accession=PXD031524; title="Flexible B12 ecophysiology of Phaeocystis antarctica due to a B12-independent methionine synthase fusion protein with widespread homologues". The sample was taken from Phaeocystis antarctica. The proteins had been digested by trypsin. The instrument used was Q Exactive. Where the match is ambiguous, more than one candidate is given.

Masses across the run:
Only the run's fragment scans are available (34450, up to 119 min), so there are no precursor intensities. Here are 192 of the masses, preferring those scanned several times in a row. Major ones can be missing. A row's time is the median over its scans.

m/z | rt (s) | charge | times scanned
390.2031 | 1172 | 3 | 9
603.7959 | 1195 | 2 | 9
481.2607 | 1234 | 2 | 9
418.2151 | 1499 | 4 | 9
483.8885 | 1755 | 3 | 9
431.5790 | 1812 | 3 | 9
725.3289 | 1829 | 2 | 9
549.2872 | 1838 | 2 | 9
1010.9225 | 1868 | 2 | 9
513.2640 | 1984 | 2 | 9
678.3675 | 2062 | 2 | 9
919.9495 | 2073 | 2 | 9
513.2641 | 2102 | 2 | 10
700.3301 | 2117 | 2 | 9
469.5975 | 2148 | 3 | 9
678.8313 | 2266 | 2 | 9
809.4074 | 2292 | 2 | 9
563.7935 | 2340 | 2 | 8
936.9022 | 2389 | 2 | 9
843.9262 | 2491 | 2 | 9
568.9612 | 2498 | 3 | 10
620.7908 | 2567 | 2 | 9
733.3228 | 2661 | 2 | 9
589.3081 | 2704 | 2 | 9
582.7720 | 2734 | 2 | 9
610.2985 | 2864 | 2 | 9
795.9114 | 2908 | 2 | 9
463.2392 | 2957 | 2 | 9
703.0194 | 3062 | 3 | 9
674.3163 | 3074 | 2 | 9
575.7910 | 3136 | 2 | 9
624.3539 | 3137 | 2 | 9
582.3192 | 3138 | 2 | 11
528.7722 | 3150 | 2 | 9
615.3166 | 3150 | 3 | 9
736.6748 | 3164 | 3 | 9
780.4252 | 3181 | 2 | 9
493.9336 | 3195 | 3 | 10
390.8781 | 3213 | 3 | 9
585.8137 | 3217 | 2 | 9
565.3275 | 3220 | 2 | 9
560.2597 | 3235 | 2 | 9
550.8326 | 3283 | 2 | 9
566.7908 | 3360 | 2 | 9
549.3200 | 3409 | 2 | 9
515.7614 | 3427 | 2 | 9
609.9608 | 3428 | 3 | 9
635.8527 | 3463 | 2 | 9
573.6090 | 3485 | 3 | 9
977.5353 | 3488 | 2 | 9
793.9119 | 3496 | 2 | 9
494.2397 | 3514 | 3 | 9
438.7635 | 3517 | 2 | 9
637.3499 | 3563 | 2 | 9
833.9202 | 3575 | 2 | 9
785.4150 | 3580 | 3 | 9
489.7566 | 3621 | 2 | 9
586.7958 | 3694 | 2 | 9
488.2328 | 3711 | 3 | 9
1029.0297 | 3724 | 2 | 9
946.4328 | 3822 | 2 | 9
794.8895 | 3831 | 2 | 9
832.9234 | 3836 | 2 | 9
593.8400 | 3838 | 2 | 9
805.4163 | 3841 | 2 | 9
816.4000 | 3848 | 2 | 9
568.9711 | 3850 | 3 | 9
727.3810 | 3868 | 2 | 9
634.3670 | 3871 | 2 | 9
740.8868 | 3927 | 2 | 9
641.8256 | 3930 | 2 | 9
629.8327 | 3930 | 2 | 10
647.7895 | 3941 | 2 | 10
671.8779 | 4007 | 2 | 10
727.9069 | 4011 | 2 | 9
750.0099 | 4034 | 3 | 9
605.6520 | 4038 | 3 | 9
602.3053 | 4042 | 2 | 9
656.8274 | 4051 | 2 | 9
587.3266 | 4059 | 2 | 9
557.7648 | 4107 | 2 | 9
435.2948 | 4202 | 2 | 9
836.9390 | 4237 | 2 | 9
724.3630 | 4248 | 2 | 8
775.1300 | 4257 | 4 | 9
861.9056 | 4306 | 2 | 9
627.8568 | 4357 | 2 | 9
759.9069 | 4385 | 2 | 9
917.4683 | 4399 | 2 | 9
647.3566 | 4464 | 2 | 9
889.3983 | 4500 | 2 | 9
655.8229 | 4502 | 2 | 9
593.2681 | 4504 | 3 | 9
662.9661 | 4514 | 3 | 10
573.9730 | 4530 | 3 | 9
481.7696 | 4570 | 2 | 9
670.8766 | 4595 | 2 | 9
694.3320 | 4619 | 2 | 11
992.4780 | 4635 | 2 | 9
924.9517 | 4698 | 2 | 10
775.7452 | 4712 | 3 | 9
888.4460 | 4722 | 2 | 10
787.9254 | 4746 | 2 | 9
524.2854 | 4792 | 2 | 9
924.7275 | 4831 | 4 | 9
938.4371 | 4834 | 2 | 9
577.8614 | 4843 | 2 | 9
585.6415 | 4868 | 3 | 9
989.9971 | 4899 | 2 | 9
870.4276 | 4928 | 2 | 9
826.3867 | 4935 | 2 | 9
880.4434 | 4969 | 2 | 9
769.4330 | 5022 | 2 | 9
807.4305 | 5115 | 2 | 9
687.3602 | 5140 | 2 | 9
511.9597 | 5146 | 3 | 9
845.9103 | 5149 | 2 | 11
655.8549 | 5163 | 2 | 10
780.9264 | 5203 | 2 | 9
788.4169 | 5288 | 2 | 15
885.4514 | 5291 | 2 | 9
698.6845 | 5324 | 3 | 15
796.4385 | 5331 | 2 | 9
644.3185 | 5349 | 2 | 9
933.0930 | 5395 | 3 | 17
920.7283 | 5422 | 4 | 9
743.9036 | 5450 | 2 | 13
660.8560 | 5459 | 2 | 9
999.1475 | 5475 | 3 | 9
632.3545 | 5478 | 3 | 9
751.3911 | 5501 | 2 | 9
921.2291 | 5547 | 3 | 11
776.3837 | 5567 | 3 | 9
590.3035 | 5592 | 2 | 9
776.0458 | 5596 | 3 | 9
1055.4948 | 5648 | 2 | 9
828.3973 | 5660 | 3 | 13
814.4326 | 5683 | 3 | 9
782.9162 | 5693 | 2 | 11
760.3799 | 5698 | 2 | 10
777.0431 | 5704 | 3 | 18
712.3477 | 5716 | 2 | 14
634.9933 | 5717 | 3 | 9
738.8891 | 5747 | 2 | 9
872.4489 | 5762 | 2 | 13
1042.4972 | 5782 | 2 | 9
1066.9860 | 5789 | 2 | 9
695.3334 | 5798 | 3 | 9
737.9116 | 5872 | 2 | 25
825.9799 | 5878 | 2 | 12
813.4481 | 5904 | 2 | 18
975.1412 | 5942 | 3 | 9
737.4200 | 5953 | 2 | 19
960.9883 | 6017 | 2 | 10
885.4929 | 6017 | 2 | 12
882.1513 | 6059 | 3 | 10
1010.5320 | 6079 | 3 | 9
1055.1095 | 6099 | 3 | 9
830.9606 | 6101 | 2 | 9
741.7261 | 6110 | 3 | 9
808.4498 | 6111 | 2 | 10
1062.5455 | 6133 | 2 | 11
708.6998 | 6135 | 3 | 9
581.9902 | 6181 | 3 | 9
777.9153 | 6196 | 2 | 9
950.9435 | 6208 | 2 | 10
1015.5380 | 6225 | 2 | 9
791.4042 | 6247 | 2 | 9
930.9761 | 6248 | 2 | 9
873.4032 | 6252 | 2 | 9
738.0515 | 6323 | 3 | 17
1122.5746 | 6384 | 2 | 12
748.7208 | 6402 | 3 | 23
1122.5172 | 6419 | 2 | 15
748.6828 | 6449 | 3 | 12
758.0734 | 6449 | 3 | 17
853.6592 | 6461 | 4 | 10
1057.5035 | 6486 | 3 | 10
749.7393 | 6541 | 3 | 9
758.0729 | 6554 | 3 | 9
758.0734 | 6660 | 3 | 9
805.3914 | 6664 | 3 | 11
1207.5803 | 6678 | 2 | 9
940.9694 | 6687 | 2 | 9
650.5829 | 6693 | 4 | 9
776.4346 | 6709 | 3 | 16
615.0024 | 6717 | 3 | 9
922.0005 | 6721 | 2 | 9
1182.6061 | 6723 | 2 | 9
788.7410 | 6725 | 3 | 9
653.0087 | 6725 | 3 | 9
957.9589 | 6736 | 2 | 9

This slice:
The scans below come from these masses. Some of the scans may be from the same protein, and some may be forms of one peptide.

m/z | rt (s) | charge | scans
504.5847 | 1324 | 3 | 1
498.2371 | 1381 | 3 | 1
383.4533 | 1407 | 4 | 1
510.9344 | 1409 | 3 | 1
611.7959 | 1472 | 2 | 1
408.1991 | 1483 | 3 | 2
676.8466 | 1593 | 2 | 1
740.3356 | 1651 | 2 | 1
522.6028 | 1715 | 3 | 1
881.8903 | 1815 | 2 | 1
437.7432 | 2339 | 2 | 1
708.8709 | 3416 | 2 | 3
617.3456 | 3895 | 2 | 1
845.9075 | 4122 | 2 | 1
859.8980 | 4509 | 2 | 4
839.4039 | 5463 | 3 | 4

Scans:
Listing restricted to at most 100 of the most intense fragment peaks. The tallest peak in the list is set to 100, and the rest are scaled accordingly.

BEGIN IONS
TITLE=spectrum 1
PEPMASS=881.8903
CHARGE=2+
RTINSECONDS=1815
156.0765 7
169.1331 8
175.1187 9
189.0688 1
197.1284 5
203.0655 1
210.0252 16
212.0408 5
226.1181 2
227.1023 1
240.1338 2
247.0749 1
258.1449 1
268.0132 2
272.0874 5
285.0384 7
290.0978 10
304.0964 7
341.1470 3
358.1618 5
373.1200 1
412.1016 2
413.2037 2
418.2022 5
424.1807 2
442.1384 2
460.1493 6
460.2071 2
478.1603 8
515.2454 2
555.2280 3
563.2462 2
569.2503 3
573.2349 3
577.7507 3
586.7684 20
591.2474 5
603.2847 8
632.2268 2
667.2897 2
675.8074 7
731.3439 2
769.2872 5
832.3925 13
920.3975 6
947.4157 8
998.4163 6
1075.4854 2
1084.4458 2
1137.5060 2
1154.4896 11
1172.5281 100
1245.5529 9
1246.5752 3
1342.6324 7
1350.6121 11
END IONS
Peptide: SSDMGLPQDTQGQGADR
Estimated confidence: 0.99
From: Uncharacterized protein (PANT1444_LOCUS8521, A0A7S0HFW2)
Peaks accounted for:
y1+: 175.12
int. MG: 189.07
int. SD: 203.07
int. PQ: 226.12
int. DM: 247.07
b3-H2O+: 272.09
b3+: 290.10
int. DMG: 304.10
int. PQD: 341.15
y4+: 418.20
b5-H2O+: 460.15
b5+: 478.16
a6+: 563.25
b6-H2O+: 573.23
y11++: 586.77
b6+: 591.25
y6+: 603.28
y7+: 731.34
y8+: 832.39
y9+: 947.42
y10+: 1075.49
y11+: 1172.53
y13+: 1342.63

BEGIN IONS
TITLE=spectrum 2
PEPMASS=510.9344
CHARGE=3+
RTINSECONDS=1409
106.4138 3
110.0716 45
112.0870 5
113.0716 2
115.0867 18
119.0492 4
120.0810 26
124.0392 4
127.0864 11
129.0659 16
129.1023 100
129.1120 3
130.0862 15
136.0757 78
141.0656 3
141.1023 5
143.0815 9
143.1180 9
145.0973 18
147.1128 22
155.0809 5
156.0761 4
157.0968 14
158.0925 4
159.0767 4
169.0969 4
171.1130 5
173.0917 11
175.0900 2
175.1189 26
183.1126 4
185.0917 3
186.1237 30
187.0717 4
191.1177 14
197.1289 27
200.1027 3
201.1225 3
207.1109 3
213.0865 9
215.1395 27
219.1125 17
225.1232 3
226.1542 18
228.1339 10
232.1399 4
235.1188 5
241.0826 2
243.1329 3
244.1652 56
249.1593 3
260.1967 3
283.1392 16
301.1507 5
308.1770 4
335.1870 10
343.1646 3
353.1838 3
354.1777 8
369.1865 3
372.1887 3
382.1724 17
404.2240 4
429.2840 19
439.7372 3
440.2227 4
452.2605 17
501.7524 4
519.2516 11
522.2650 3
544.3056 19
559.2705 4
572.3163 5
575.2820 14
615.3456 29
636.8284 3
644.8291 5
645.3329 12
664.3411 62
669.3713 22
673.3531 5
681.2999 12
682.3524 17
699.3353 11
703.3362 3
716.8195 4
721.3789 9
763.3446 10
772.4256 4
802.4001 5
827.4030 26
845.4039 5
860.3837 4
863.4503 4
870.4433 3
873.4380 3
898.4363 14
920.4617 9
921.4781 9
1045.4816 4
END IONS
Peptide: EIARPDYAADGKPK
Estimated confidence: 0.99
From: Methionine aminopeptidase (PANT1444_LOCUS7289, A0A7S0EDD9)
Peaks accounted for:
imm. R-NH3: 112.09
y1-H2O+: 129.10
imm. R: 129.11
y1-NH3+: 130.09
imm. Y: 136.08
y1+: 147.11
a2+: 215.14
b2-H2O+: 225.12
y2-H2O+: 226.15
b2+: 243.13
y2+: 244.17
int. DGK: 301.15
y6++: 308.18
y7-NH3++: 335.19
int. RPD: 369.19
int. ADGK: 372.19
y4+: 429.28
int. ARPD: 440.22
b4-H2O+: 452.26
y10-H2O++: 522.27
y5+: 544.31
y6+: 615.35
y12++: 644.83
b6-H2O+: 664.34
b6+: 682.35
b7-H2O+: 827.40
b7+: 845.40
b8-H2O+: 898.44

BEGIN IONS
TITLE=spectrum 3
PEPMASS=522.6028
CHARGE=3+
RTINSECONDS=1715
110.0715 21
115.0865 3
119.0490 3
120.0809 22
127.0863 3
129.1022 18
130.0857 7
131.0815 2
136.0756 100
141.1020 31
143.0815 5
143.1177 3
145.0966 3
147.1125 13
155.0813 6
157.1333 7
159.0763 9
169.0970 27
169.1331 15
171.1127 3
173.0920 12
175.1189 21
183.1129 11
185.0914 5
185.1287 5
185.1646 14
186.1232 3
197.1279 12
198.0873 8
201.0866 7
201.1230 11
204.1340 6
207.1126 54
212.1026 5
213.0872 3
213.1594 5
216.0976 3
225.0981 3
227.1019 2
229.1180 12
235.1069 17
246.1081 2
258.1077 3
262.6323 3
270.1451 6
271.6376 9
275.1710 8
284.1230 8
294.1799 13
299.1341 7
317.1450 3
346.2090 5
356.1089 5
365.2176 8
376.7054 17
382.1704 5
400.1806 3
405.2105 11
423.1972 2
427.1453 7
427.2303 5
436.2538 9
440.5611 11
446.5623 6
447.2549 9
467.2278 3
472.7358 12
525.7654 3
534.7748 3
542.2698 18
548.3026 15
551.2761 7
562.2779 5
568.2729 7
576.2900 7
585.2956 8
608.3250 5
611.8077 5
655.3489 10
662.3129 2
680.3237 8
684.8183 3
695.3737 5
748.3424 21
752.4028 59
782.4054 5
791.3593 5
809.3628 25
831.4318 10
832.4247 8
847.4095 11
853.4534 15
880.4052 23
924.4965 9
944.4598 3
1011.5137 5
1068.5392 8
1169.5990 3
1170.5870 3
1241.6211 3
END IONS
Peptide: LDPATGSATPLHTER
Estimated confidence: 0.99
From: Dipeptidylpeptidase IV N-terminal domain-containing protein (PANT1444_LOCUS19748, A0A7S0I2I0)
Peaks accounted for:
imm. H: 110.07
y1+: 175.12
int. GSA-H2O: 198.09
a2+: 201.12
int. GSA: 216.10
b2+: 229.12
int. TGS: 246.11
y4-H2O++: 262.63
int. PAT: 270.15
y4++: 271.64
int. DPA: 284.12
int. ATGS: 317.15
y6++: 376.71
y3+: 405.21
y7++: 427.23
y13+++: 446.56
y10-H2O++: 525.77
y10++: 534.77
y4+: 542.27
y11-H2O++: 576.29
y11++: 585.30
y12-H2O++: 611.81
y5+: 655.35
y6+: 752.40
y7+: 853.45
y8+: 924.50
y9+: 1011.51
y10+: 1068.54
y11+: 1169.60
Probably mixed in: YAEEDAAFK, charge 2, m/z 522.24; its peaks: y1+ 147.11, b2+ 235.11, y2+ 294.18, y3+ 365.22, y4+ 436.25, y6+ 680.32, y7+ 809.36, y8+ 880.41

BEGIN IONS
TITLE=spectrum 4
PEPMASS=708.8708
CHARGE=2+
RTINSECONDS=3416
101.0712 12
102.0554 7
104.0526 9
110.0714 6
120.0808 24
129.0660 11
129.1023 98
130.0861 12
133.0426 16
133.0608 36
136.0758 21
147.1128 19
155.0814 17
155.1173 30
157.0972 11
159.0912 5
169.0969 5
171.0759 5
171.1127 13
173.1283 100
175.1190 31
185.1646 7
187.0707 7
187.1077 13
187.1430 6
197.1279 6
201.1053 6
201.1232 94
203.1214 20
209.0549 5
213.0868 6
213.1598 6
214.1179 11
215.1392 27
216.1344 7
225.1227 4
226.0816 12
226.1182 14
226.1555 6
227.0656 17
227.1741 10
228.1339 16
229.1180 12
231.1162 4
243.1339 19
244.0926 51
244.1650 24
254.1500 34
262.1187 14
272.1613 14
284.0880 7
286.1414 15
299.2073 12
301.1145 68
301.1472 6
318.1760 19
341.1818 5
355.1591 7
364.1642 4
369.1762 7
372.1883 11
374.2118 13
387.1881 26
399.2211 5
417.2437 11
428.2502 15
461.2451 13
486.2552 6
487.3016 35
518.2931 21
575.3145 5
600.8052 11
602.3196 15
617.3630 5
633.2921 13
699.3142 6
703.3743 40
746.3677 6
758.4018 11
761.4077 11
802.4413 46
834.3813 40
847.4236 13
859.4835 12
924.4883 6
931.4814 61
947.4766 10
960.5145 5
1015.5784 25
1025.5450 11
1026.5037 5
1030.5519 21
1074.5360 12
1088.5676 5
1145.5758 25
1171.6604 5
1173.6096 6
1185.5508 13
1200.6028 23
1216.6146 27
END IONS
Peptide: SLADVEVTDIAQR
Estimated confidence: 0.99
From: Protein kinase domain-containing protein (PANT1444_LOCUS18756, A0A6T7TT11)
Peaks accounted for:
imm. Q: 101.07
imm. E: 102.06
a2+: 173.13
y1+: 175.12
b2+: 201.12
a3+: 244.17
b3-H2O+: 254.15
b3+: 272.16
int. ADV: 286.14
b4-H2O+: 369.18
y3+: 374.21
b4+: 387.19
int. LADV: 399.22
b5+: 486.26
y4+: 487.30
y5+: 602.32
y6+: 703.37
y7+: 802.44
y8+: 931.48
y9+: 1030.55
y10+: 1145.58
y11+: 1216.61

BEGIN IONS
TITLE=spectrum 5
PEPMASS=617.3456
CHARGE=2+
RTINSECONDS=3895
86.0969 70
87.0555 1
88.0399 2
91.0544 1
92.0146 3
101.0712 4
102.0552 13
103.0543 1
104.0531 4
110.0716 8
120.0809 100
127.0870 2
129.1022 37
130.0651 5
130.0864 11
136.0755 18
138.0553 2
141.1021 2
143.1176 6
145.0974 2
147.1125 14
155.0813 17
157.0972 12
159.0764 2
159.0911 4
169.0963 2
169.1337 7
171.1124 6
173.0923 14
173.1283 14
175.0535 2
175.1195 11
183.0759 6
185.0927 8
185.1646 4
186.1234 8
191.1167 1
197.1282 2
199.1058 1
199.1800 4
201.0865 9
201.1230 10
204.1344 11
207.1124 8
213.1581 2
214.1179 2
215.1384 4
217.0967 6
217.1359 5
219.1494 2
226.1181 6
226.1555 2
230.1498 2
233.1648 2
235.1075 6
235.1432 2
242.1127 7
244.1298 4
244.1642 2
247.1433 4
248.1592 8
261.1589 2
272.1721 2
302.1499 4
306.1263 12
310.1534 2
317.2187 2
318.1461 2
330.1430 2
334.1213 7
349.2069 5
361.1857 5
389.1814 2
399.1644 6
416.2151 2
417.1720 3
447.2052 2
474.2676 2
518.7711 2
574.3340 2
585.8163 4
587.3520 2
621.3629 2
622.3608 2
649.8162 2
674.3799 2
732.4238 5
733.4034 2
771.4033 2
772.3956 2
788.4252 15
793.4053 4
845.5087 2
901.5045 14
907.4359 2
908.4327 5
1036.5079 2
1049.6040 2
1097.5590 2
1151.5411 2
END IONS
Peptide: SPGFITSNLIGK
Estimated confidence: 0.99
From: EF-hand domain-containing protein (PANT1444_LOCUS1744, A0A7S0HCV4)
Peaks accounted for:
imm. L/I: 86.10
imm. N: 87.06
imm. F: 120.08
y1-H2O+: 129.10
y1-NH3+: 130.09
y1+: 147.11
a2+: 157.10
b2+: 185.09
y2-H2O+: 186.12
y2+: 204.13
a3+: 214.12
b3+: 242.11
int. PGF: 302.15
y3+: 317.22
a4+: 361.19
b4+: 389.18
int. ITSN: 416.22
y7+: 732.42
y8+: 845.51
y10+: 1049.60
Probably mixed in: M[+15.9949]WINSLGIER, charge 2, m/z 617.82; its peaks: y1+ 175.12, b2+ 334.12, b3+ 447.21, y4+ 474.27, y5+ 587.35, y6+ 674.38, y7+ 788.43, y8+ 901.50

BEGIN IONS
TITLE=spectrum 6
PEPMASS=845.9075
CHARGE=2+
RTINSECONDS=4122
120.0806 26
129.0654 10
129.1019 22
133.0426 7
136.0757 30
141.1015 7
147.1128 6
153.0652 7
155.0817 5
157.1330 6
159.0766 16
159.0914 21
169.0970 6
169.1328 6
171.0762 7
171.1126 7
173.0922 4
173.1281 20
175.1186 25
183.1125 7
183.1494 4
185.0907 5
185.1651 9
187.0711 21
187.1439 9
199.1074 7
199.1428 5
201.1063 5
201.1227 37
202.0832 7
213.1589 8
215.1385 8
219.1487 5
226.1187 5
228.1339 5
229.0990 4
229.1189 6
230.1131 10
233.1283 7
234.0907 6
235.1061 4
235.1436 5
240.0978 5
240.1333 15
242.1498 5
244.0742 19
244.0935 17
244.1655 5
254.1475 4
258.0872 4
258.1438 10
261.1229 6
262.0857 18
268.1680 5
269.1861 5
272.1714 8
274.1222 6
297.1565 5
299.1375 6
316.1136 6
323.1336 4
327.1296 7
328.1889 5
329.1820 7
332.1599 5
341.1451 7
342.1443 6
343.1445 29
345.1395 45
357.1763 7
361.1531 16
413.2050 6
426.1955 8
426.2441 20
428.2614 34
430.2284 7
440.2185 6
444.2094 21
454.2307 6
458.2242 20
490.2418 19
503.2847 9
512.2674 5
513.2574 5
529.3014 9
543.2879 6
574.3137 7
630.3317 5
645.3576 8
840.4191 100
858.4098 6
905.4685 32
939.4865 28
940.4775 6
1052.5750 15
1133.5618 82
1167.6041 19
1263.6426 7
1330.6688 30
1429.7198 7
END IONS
Peptide: C[+57.0215]TVYDLVPAEDGVPR
Estimated confidence: 0.99
From: Tudor domain-containing protein (PANT1444_LOCUS20298, A0A7S0I494)
Peaks accounted for:
a1+: 133.04
imm. Y: 136.08
y1+: 175.12
a2+: 234.09
b2-H2O+: 244.07
int. GVP: 254.15
b2+: 262.09
y2+: 272.17
int. AED: 316.11
int. DLV: 328.19
b3-H2O+: 343.14
b3+: 361.15
y4+: 428.26
y5+: 543.29
y8+: 840.42
y9+: 939.49
y10+: 1052.58
y11+: 1167.60
y12+: 1330.67
y13+: 1429.72

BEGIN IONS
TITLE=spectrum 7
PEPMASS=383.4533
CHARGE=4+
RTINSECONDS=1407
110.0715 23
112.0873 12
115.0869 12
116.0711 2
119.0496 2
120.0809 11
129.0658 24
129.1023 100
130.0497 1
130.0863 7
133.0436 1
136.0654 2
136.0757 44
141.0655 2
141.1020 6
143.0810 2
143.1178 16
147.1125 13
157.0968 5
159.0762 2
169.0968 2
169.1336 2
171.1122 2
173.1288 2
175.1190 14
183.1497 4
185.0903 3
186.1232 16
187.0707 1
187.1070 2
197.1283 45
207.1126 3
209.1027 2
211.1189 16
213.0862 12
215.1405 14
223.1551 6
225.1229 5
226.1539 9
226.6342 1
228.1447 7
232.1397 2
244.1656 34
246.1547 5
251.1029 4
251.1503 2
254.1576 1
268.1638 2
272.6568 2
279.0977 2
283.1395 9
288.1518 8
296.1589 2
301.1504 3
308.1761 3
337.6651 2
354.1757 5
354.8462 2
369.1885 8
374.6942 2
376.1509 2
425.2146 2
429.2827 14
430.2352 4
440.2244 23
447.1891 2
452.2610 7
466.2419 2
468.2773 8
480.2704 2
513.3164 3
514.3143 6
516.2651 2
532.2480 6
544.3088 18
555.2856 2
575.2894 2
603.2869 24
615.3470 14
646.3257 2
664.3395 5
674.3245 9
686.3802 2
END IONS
Same neutral mass as scan 2, in a different charge state and at about the same time. Shared peaks include scan 2's y1+, y2+, y4+, y5+, y6+ and y6++.
Peptide: EIARPDYAADGKPK
Estimated confidence: 0.90
From: Methionine aminopeptidase (PANT1444_LOCUS7289, A0A7S0EDD9)
Peaks accounted for:
imm. R-NH3: 112.09
y1-H2O+: 129.10
y1-NH3+: 130.09
imm. Y: 136.08
y1+: 147.11
y4++: 215.14
b2-H2O+: 225.12
y2-H2O+: 226.15
b4-H2O++: 226.63
y2+: 244.17
y5++: 272.66
b3-H2O+: 296.16
int. DGK: 301.15
y6++: 308.18
int. RPD: 369.19
int. PDY: 376.15
y4+: 429.28
int. ARPD: 440.22
int. PDYA: 447.19
b4-H2O+: 452.26
int. RPDY: 532.25
y5+: 544.31
y6+: 615.35
b6-H2O+: 664.34
y7+: 686.38

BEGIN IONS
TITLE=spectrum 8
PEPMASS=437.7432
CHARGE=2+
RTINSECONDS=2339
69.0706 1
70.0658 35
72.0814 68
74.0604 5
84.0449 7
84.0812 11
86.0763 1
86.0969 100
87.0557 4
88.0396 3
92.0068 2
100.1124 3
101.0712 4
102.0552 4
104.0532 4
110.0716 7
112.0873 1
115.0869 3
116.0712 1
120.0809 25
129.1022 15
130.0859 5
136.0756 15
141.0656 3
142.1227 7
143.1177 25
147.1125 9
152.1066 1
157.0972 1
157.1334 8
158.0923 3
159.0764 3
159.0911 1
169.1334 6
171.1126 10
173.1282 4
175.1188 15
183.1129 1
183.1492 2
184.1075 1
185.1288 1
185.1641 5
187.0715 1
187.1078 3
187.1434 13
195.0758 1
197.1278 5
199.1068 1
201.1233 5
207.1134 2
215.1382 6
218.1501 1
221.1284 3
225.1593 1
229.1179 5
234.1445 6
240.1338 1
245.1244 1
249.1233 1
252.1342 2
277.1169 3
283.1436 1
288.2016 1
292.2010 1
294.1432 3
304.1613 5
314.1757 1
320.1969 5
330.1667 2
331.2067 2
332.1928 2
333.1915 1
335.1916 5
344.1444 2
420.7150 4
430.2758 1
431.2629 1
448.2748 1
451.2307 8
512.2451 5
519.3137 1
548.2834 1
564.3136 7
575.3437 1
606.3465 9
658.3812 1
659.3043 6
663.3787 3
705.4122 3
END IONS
Peptide: NPVLFER
Estimated confidence: 0.90
From: EF-hand domain-containing protein (PANT1444_LOCUS1744, A0A7S0HCV4)
Peaks accounted for:
imm. P: 70.07
imm. V: 72.08
imm. E-H2O: 84.04
imm. L/I: 86.10
a1+: 87.06
imm. E: 102.06
imm. R-NH3: 112.09
imm. F: 120.08
y1-NH3+: 158.09
int. PV-CO: 169.13
y1+: 175.12
a2+: 184.11
b2-NH3+: 195.08
int. PV: 197.13
int. FE-CO: 249.12
int. FE: 277.12
b3-NH3+: 294.14
y2+: 304.16
y5++: 332.19
y3+: 451.23
y4+: 564.31
y5+: 663.38
Probably mixed in: GLVSAITSK, charge 2, m/z 438.26; its peaks: y1+ 147.11, b2+ 171.11, y2+ 234.14, y3+ 335.19, y4+ 448.27, y5+ 519.31, y6+ 606.35, y7+ 705.41

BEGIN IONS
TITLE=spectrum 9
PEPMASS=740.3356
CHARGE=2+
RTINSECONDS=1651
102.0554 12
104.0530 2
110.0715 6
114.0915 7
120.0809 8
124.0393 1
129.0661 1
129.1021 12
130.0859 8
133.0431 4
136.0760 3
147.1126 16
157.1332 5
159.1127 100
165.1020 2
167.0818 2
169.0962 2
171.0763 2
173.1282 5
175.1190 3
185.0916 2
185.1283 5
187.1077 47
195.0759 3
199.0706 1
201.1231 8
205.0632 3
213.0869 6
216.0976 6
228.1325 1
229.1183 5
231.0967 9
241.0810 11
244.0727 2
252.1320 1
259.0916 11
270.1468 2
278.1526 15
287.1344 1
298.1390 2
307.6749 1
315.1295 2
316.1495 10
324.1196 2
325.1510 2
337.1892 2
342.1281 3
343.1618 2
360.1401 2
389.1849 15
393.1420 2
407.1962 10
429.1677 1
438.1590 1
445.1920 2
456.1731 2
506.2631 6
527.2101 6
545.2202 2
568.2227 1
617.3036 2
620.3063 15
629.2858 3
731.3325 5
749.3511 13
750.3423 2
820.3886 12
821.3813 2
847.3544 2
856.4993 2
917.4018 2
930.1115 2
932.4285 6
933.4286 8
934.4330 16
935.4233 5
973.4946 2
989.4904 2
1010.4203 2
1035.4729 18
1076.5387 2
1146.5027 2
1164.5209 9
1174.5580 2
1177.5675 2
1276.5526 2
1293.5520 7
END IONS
Peptide: SVEETNAENVEMK
Estimated confidence: 0.99
From: Ammonium transporter (PANT1444_LOCUS16643, A0A7S0F352)
Peaks accounted for:
imm. E: 102.06
imm. M: 104.05
y1-H2O+: 129.10
y1-NH3+: 130.09
y1+: 147.11
a2+: 159.11
b2-H2O+: 169.10
b2+: 187.11
int. VE-CO: 201.12
int. ET-H2O: 213.09
int. TN: 216.10
int. VE: 229.12
int. ET: 231.10
int. EE-H2O: 241.08
int. EE: 259.09
y2+: 278.15
int. TNA: 287.13
b3-H2O+: 298.14
int. NAE: 315.13
b3+: 316.15
int. ENV-H2O: 325.15
int. EET-H2O: 342.13
int. ENV: 343.16
int. EET: 360.14
y3-H2O+: 389.18
y3+: 407.20
b4+: 445.19
y4+: 506.26
y5+: 620.31
y6+: 749.35
y7+: 820.39
y8-NH3+: 917.40
y8+: 934.43
y9+: 1035.47
y10-H2O+: 1146.50
y10+: 1164.52
y11+: 1293.55

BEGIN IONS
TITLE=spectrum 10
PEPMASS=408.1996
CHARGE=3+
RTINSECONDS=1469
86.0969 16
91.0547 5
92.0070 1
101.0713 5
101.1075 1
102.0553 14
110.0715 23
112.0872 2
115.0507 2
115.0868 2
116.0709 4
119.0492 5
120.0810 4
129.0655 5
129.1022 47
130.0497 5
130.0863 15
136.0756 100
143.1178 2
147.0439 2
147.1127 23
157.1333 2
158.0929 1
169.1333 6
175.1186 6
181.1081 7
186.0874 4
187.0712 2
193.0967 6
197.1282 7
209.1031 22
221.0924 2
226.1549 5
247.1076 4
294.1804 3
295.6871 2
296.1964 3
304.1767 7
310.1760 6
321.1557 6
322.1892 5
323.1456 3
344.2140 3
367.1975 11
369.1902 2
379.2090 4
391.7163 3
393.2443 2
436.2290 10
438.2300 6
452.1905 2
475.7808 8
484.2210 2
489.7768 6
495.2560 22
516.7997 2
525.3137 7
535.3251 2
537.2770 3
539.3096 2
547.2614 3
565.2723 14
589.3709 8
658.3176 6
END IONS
Peptide: HAIGGEYGAGYK
Estimated confidence: 0.99
From: EF-hand domain-containing protein (PANT1444_LOCUS1744, A0A7S0HCV4)
Peaks accounted for:
imm. L/I: 86.10
int. GA-CO: 101.07
imm. K: 101.11
imm. E: 102.06
imm. H: 110.07
int. GG: 115.05
int. GA: 129.07
y1-H2O+: 129.10
y1-NH3+: 130.09
imm. Y: 136.08
y1+: 147.11
a2+: 181.11
int. GAG: 186.09
int. GE: 187.07
int. YG-CO: 193.10
b2+: 209.10
int. YG: 221.09
b3-H2O+: 304.18
y2+: 310.18
b3+: 322.19
y3+: 367.20
b4+: 379.21
b5+: 436.23
y4+: 438.23
y5+: 495.26
a6+: 537.28
b6-H2O+: 547.26
b6+: 565.27
y6+: 658.32

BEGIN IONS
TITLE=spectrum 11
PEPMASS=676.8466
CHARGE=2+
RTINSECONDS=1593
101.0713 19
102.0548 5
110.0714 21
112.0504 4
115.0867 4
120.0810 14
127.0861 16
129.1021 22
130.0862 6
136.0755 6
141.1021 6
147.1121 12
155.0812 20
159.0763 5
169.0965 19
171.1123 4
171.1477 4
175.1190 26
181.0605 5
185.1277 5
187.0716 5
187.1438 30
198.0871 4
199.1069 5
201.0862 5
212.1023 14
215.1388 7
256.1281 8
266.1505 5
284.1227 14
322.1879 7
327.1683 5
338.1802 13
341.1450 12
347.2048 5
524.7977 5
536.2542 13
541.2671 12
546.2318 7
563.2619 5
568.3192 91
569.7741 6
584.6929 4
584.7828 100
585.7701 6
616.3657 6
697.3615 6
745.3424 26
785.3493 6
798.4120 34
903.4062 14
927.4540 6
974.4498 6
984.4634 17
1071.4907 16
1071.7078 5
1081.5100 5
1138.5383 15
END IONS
Peptide: TLGPGETEPPAGAR
Estimated confidence: 0.99
From: ShKT domain-containing protein (PANT1444_LOCUS17169, A0A7S0F485)
Peaks accounted for:
imm. E: 102.05
y1+: 175.12
a2+: 187.14
int. GPG: 212.10
b2+: 215.14
int. PPA: 266.15
int. PGE: 284.12
int. GPGE: 341.15
y11++: 541.27
y6+: 568.32
y12++: 569.77
y7+: 697.36
y8+: 798.41
y9+: 927.45
y10+: 984.46
y11+: 1081.51
y12+: 1138.54

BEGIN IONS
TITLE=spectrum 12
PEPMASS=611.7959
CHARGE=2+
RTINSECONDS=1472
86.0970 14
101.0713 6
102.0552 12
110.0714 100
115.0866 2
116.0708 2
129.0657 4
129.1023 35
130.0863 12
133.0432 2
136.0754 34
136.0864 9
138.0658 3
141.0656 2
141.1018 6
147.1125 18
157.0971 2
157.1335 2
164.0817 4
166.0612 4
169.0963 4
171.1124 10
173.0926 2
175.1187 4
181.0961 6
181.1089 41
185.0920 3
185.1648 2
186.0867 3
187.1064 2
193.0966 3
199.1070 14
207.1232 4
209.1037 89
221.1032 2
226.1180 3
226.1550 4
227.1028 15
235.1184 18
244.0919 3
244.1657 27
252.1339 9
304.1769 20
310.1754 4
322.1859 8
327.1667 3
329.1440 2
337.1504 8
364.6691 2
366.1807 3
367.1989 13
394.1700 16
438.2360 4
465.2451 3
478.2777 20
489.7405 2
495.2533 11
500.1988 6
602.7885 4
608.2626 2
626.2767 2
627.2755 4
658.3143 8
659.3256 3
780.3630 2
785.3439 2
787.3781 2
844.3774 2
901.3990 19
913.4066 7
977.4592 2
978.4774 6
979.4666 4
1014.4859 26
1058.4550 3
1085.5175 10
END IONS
The same neutral mass as scan 10, at another charge and at about the same time. The peaks in common include scan 10's b2+, b3+, y1+, y2+, y3+, y4+, y5+ and y6+.
Peptide: HAIGGEYGAGYK
Estimated confidence: 0.99
From: EF-hand domain-containing protein (PANT1444_LOCUS1744, A0A7S0HCV4)
Peaks accounted for:
imm. L/I: 86.10
int. GA-CO: 101.07
imm. E: 102.06
imm. H: 110.07
int. GA: 129.07
y1-H2O+: 129.10
y1-NH3+: 130.09
imm. Y: 136.08
y1+: 147.11
int. IG: 171.11
a2+: 181.11
int. GAG: 186.09
b2+: 209.10
int. GGE: 244.09
b3-H2O+: 304.18
y2+: 310.18
b3+: 322.19
b7++: 364.67
y3+: 367.20
y4+: 438.24
y5+: 495.25
prec-H2O++: 602.79
y6+: 658.31
b8+: 785.34
y8+: 844.38
y9+: 901.40
b10+: 913.41
y10+: 1014.49
b11-H2O+: 1058.46
y11+: 1085.52

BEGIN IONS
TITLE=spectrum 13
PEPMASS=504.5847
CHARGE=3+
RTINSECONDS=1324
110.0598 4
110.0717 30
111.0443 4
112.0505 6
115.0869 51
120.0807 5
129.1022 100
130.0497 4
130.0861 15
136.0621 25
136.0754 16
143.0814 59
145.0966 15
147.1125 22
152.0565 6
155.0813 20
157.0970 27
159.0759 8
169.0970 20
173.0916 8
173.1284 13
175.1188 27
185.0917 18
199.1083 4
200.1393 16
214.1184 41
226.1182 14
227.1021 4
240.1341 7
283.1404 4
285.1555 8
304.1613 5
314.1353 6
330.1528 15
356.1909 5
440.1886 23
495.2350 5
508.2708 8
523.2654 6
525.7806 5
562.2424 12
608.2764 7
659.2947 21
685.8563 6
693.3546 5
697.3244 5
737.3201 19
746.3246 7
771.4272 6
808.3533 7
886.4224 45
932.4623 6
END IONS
Peptide: KPKPSPMSPEEER
Estimated confidence: 0.90
From: transketolase (PANT1444_LOCUS1571, A0A7S0E1X1)
Peaks accounted for:
y1+: 175.12
y2+: 304.16
y5++: 330.15
y4+: 562.24
y5+: 659.29
y6+: 746.32
Probably mixed in: AAAAAAAKPEDEQIR, charge 3, m/z 504.60; its peaks: b2+ 143.08, b3+ 214.12, b4+ 285.16, b5+ 356.19, y7+ 886.42

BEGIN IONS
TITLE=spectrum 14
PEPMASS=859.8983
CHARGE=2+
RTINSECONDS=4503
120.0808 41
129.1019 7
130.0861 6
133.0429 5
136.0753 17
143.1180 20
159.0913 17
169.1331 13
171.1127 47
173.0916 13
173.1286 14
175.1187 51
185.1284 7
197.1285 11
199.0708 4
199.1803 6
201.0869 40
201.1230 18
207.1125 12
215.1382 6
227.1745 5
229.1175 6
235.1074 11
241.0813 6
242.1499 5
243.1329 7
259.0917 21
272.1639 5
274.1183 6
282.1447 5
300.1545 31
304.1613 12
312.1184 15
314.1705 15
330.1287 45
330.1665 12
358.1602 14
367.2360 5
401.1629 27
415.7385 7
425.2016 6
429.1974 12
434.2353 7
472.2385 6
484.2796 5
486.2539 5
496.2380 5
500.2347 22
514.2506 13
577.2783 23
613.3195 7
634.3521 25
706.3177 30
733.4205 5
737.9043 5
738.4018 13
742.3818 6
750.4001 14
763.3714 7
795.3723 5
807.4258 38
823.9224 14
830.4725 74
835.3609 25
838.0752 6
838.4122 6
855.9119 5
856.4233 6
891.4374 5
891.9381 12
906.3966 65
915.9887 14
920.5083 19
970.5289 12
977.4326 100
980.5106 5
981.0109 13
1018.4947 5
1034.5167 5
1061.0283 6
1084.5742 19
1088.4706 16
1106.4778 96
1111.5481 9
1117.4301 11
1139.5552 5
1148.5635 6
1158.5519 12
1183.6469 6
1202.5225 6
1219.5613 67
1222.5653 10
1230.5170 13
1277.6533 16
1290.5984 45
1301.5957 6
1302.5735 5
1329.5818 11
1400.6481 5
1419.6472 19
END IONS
Peptide: VAEEALEAAEEC[+57.0215]LER
Estimated confidence: 0.99
From: EF-hand domain-containing protein (PANT1444_LOCUS5091, A0A7S0E816)
Peaks accounted for:
imm. C(cam): 133.04
a2+: 143.12
b2+: 171.11
int. AE-CO: 173.09
y1+: 175.12
int. AL: 185.13
int. AE: 201.09
int. LE-CO: 215.14
int. EE-H2O: 241.08
int. LE: 243.13
int. EE: 259.09
a3+: 272.16
b3-H2O+: 282.14
b3+: 300.15
y2+: 304.16
int. AEE-H2O: 312.12
int. EAL: 314.17
int. AEE: 330.13
b4+: 429.20
a5+: 472.24
b5+: 500.23
y4+: 577.28
b6+: 613.32
y5+: 706.32
y6+: 835.36
y7+: 906.40
y8+: 977.43
y9-H2O+: 1088.47
y9+: 1106.48
y10+: 1219.56
y11+: 1290.60
y12+: 1419.65

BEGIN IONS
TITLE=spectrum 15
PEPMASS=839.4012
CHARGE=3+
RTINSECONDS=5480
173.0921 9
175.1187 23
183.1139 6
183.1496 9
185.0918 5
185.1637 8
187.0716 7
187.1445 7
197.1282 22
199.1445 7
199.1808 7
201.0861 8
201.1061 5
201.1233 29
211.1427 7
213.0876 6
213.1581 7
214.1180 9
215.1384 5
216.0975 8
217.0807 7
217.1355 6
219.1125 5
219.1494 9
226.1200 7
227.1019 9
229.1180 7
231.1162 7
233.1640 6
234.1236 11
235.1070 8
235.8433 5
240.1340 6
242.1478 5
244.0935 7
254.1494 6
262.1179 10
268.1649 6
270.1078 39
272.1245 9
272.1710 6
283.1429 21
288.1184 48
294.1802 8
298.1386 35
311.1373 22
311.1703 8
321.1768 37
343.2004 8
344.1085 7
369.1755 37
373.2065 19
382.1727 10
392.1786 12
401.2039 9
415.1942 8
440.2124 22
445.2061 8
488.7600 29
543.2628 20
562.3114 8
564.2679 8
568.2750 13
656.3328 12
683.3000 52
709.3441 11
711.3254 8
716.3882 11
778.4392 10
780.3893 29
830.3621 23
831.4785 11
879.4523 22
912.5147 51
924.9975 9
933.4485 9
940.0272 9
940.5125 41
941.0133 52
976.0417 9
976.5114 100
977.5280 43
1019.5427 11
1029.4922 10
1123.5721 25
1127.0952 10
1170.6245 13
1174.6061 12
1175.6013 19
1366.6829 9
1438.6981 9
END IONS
Peptide: no confident match

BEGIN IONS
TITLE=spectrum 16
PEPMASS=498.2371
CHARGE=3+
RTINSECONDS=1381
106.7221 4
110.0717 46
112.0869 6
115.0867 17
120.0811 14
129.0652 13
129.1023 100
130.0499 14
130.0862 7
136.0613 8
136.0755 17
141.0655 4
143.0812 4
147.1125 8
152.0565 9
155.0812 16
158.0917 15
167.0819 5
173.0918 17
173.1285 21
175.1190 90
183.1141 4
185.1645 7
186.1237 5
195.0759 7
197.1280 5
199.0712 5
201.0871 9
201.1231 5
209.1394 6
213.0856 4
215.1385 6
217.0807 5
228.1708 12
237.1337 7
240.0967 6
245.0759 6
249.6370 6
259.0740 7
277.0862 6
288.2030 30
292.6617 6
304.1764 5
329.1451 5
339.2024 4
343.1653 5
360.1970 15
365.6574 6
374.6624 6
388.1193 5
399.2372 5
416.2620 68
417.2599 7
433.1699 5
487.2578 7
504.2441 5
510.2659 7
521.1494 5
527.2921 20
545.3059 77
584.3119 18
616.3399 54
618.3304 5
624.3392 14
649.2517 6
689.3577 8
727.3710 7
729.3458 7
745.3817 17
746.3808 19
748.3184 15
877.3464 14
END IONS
Peptide: VKEM[+15.9949]EDEAEQLR
Estimated confidence: 0.98
From: RRM domain-containing protein (PANT1444_LOCUS18701, A0A7S0ND95)
Peaks accounted for:
imm. R-NH3: 112.09
y1-NH3+: 158.09
int. EA-CO: 173.09
y1+: 175.12
int. EA: 201.09
int. ED-CO: 217.08
b2+: 228.17
int. ED: 245.08
int. EM[+15.9949]-H2O: 259.07
int. EM[+15.9949]: 277.09
y2+: 288.20
int. AEQ: 329.15
b3-H2O+: 339.20
b6-H2O++: 365.66
b6++: 374.66
y3-NH3+: 399.24
y3+: 416.26
b4+: 504.24
y4-H2O+: 527.29
y4+: 545.31
y5+: 616.34
y6-H2O+: 727.37
y6+: 745.38
b6+: 748.32

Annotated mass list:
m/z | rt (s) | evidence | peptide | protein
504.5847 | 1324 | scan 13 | KPKPSPMSPEEER | transketolase (A0A7S0E1X1)
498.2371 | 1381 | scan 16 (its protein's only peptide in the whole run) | VKEM[+15.9949]EDEAEQLR | RRM domain-containing protein (A0A7S0ND95) (rests on one peptide)
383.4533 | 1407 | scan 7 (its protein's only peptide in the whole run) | EIARPDYAADGKPK | Methionine aminopeptidase (A0A7S0EDD9) (rests on one peptide)
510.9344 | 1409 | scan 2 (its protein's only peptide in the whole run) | EIARPDYAADGKPK | Methionine aminopeptidase (A0A7S0EDD9) (rests on one peptide)
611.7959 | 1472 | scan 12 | HAIGGEYGAGYK | EF-hand domain-containing protein (A0A7S0HCV4)
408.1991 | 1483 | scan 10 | HAIGGEYGAGYK | EF-hand domain-containing protein (A0A7S0HCV4)
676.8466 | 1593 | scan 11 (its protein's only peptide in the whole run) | TLGPGETEPPAGAR | ShKT domain-containing protein (A0A7S0F485) (rests on one peptide)
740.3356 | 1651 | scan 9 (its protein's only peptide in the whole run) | SVEETNAENVEMK | Ammonium transporter (A0A7S0F352) (rests on one peptide)
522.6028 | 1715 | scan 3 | LDPATGSATPLHTER | Dipeptidylpeptidase IV N-terminal domain-containing protein (A0A7S0I2I0)
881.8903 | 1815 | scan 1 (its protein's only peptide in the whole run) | SSDMGLPQDTQGQGADR | Uncharacterized protein (A0A7S0HFW2) (rests on one peptide)
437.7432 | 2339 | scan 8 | NPVLFER | EF-hand domain-containing protein (A0A7S0HCV4)
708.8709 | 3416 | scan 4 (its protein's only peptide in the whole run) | SLADVEVTDIAQR | Protein kinase domain-containing protein (A0A6T7TT11) (rests on one peptide)
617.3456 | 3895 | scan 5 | SPGFITSNLIGK | EF-hand domain-containing protein (A0A7S0HCV4)
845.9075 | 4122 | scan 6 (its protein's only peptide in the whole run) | C[+57.0215]TVYDLVPAEDGVPR | Tudor domain-containing protein (A0A7S0I494) (rests on one peptide)
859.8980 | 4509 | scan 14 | VAEEALEAAEEC[+57.0215]LER | EF-hand domain-containing protein (A0A7S0E816)
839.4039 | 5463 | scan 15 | not assigned | -

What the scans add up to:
- Scans 5, 8, 10 and 12: 3 peptides of EF-hand domain-containing protein (PANT1444_LOCUS1744, A0A7S0HCV4). These scans cover residues 153-171 and 319-330 of its 508 residues.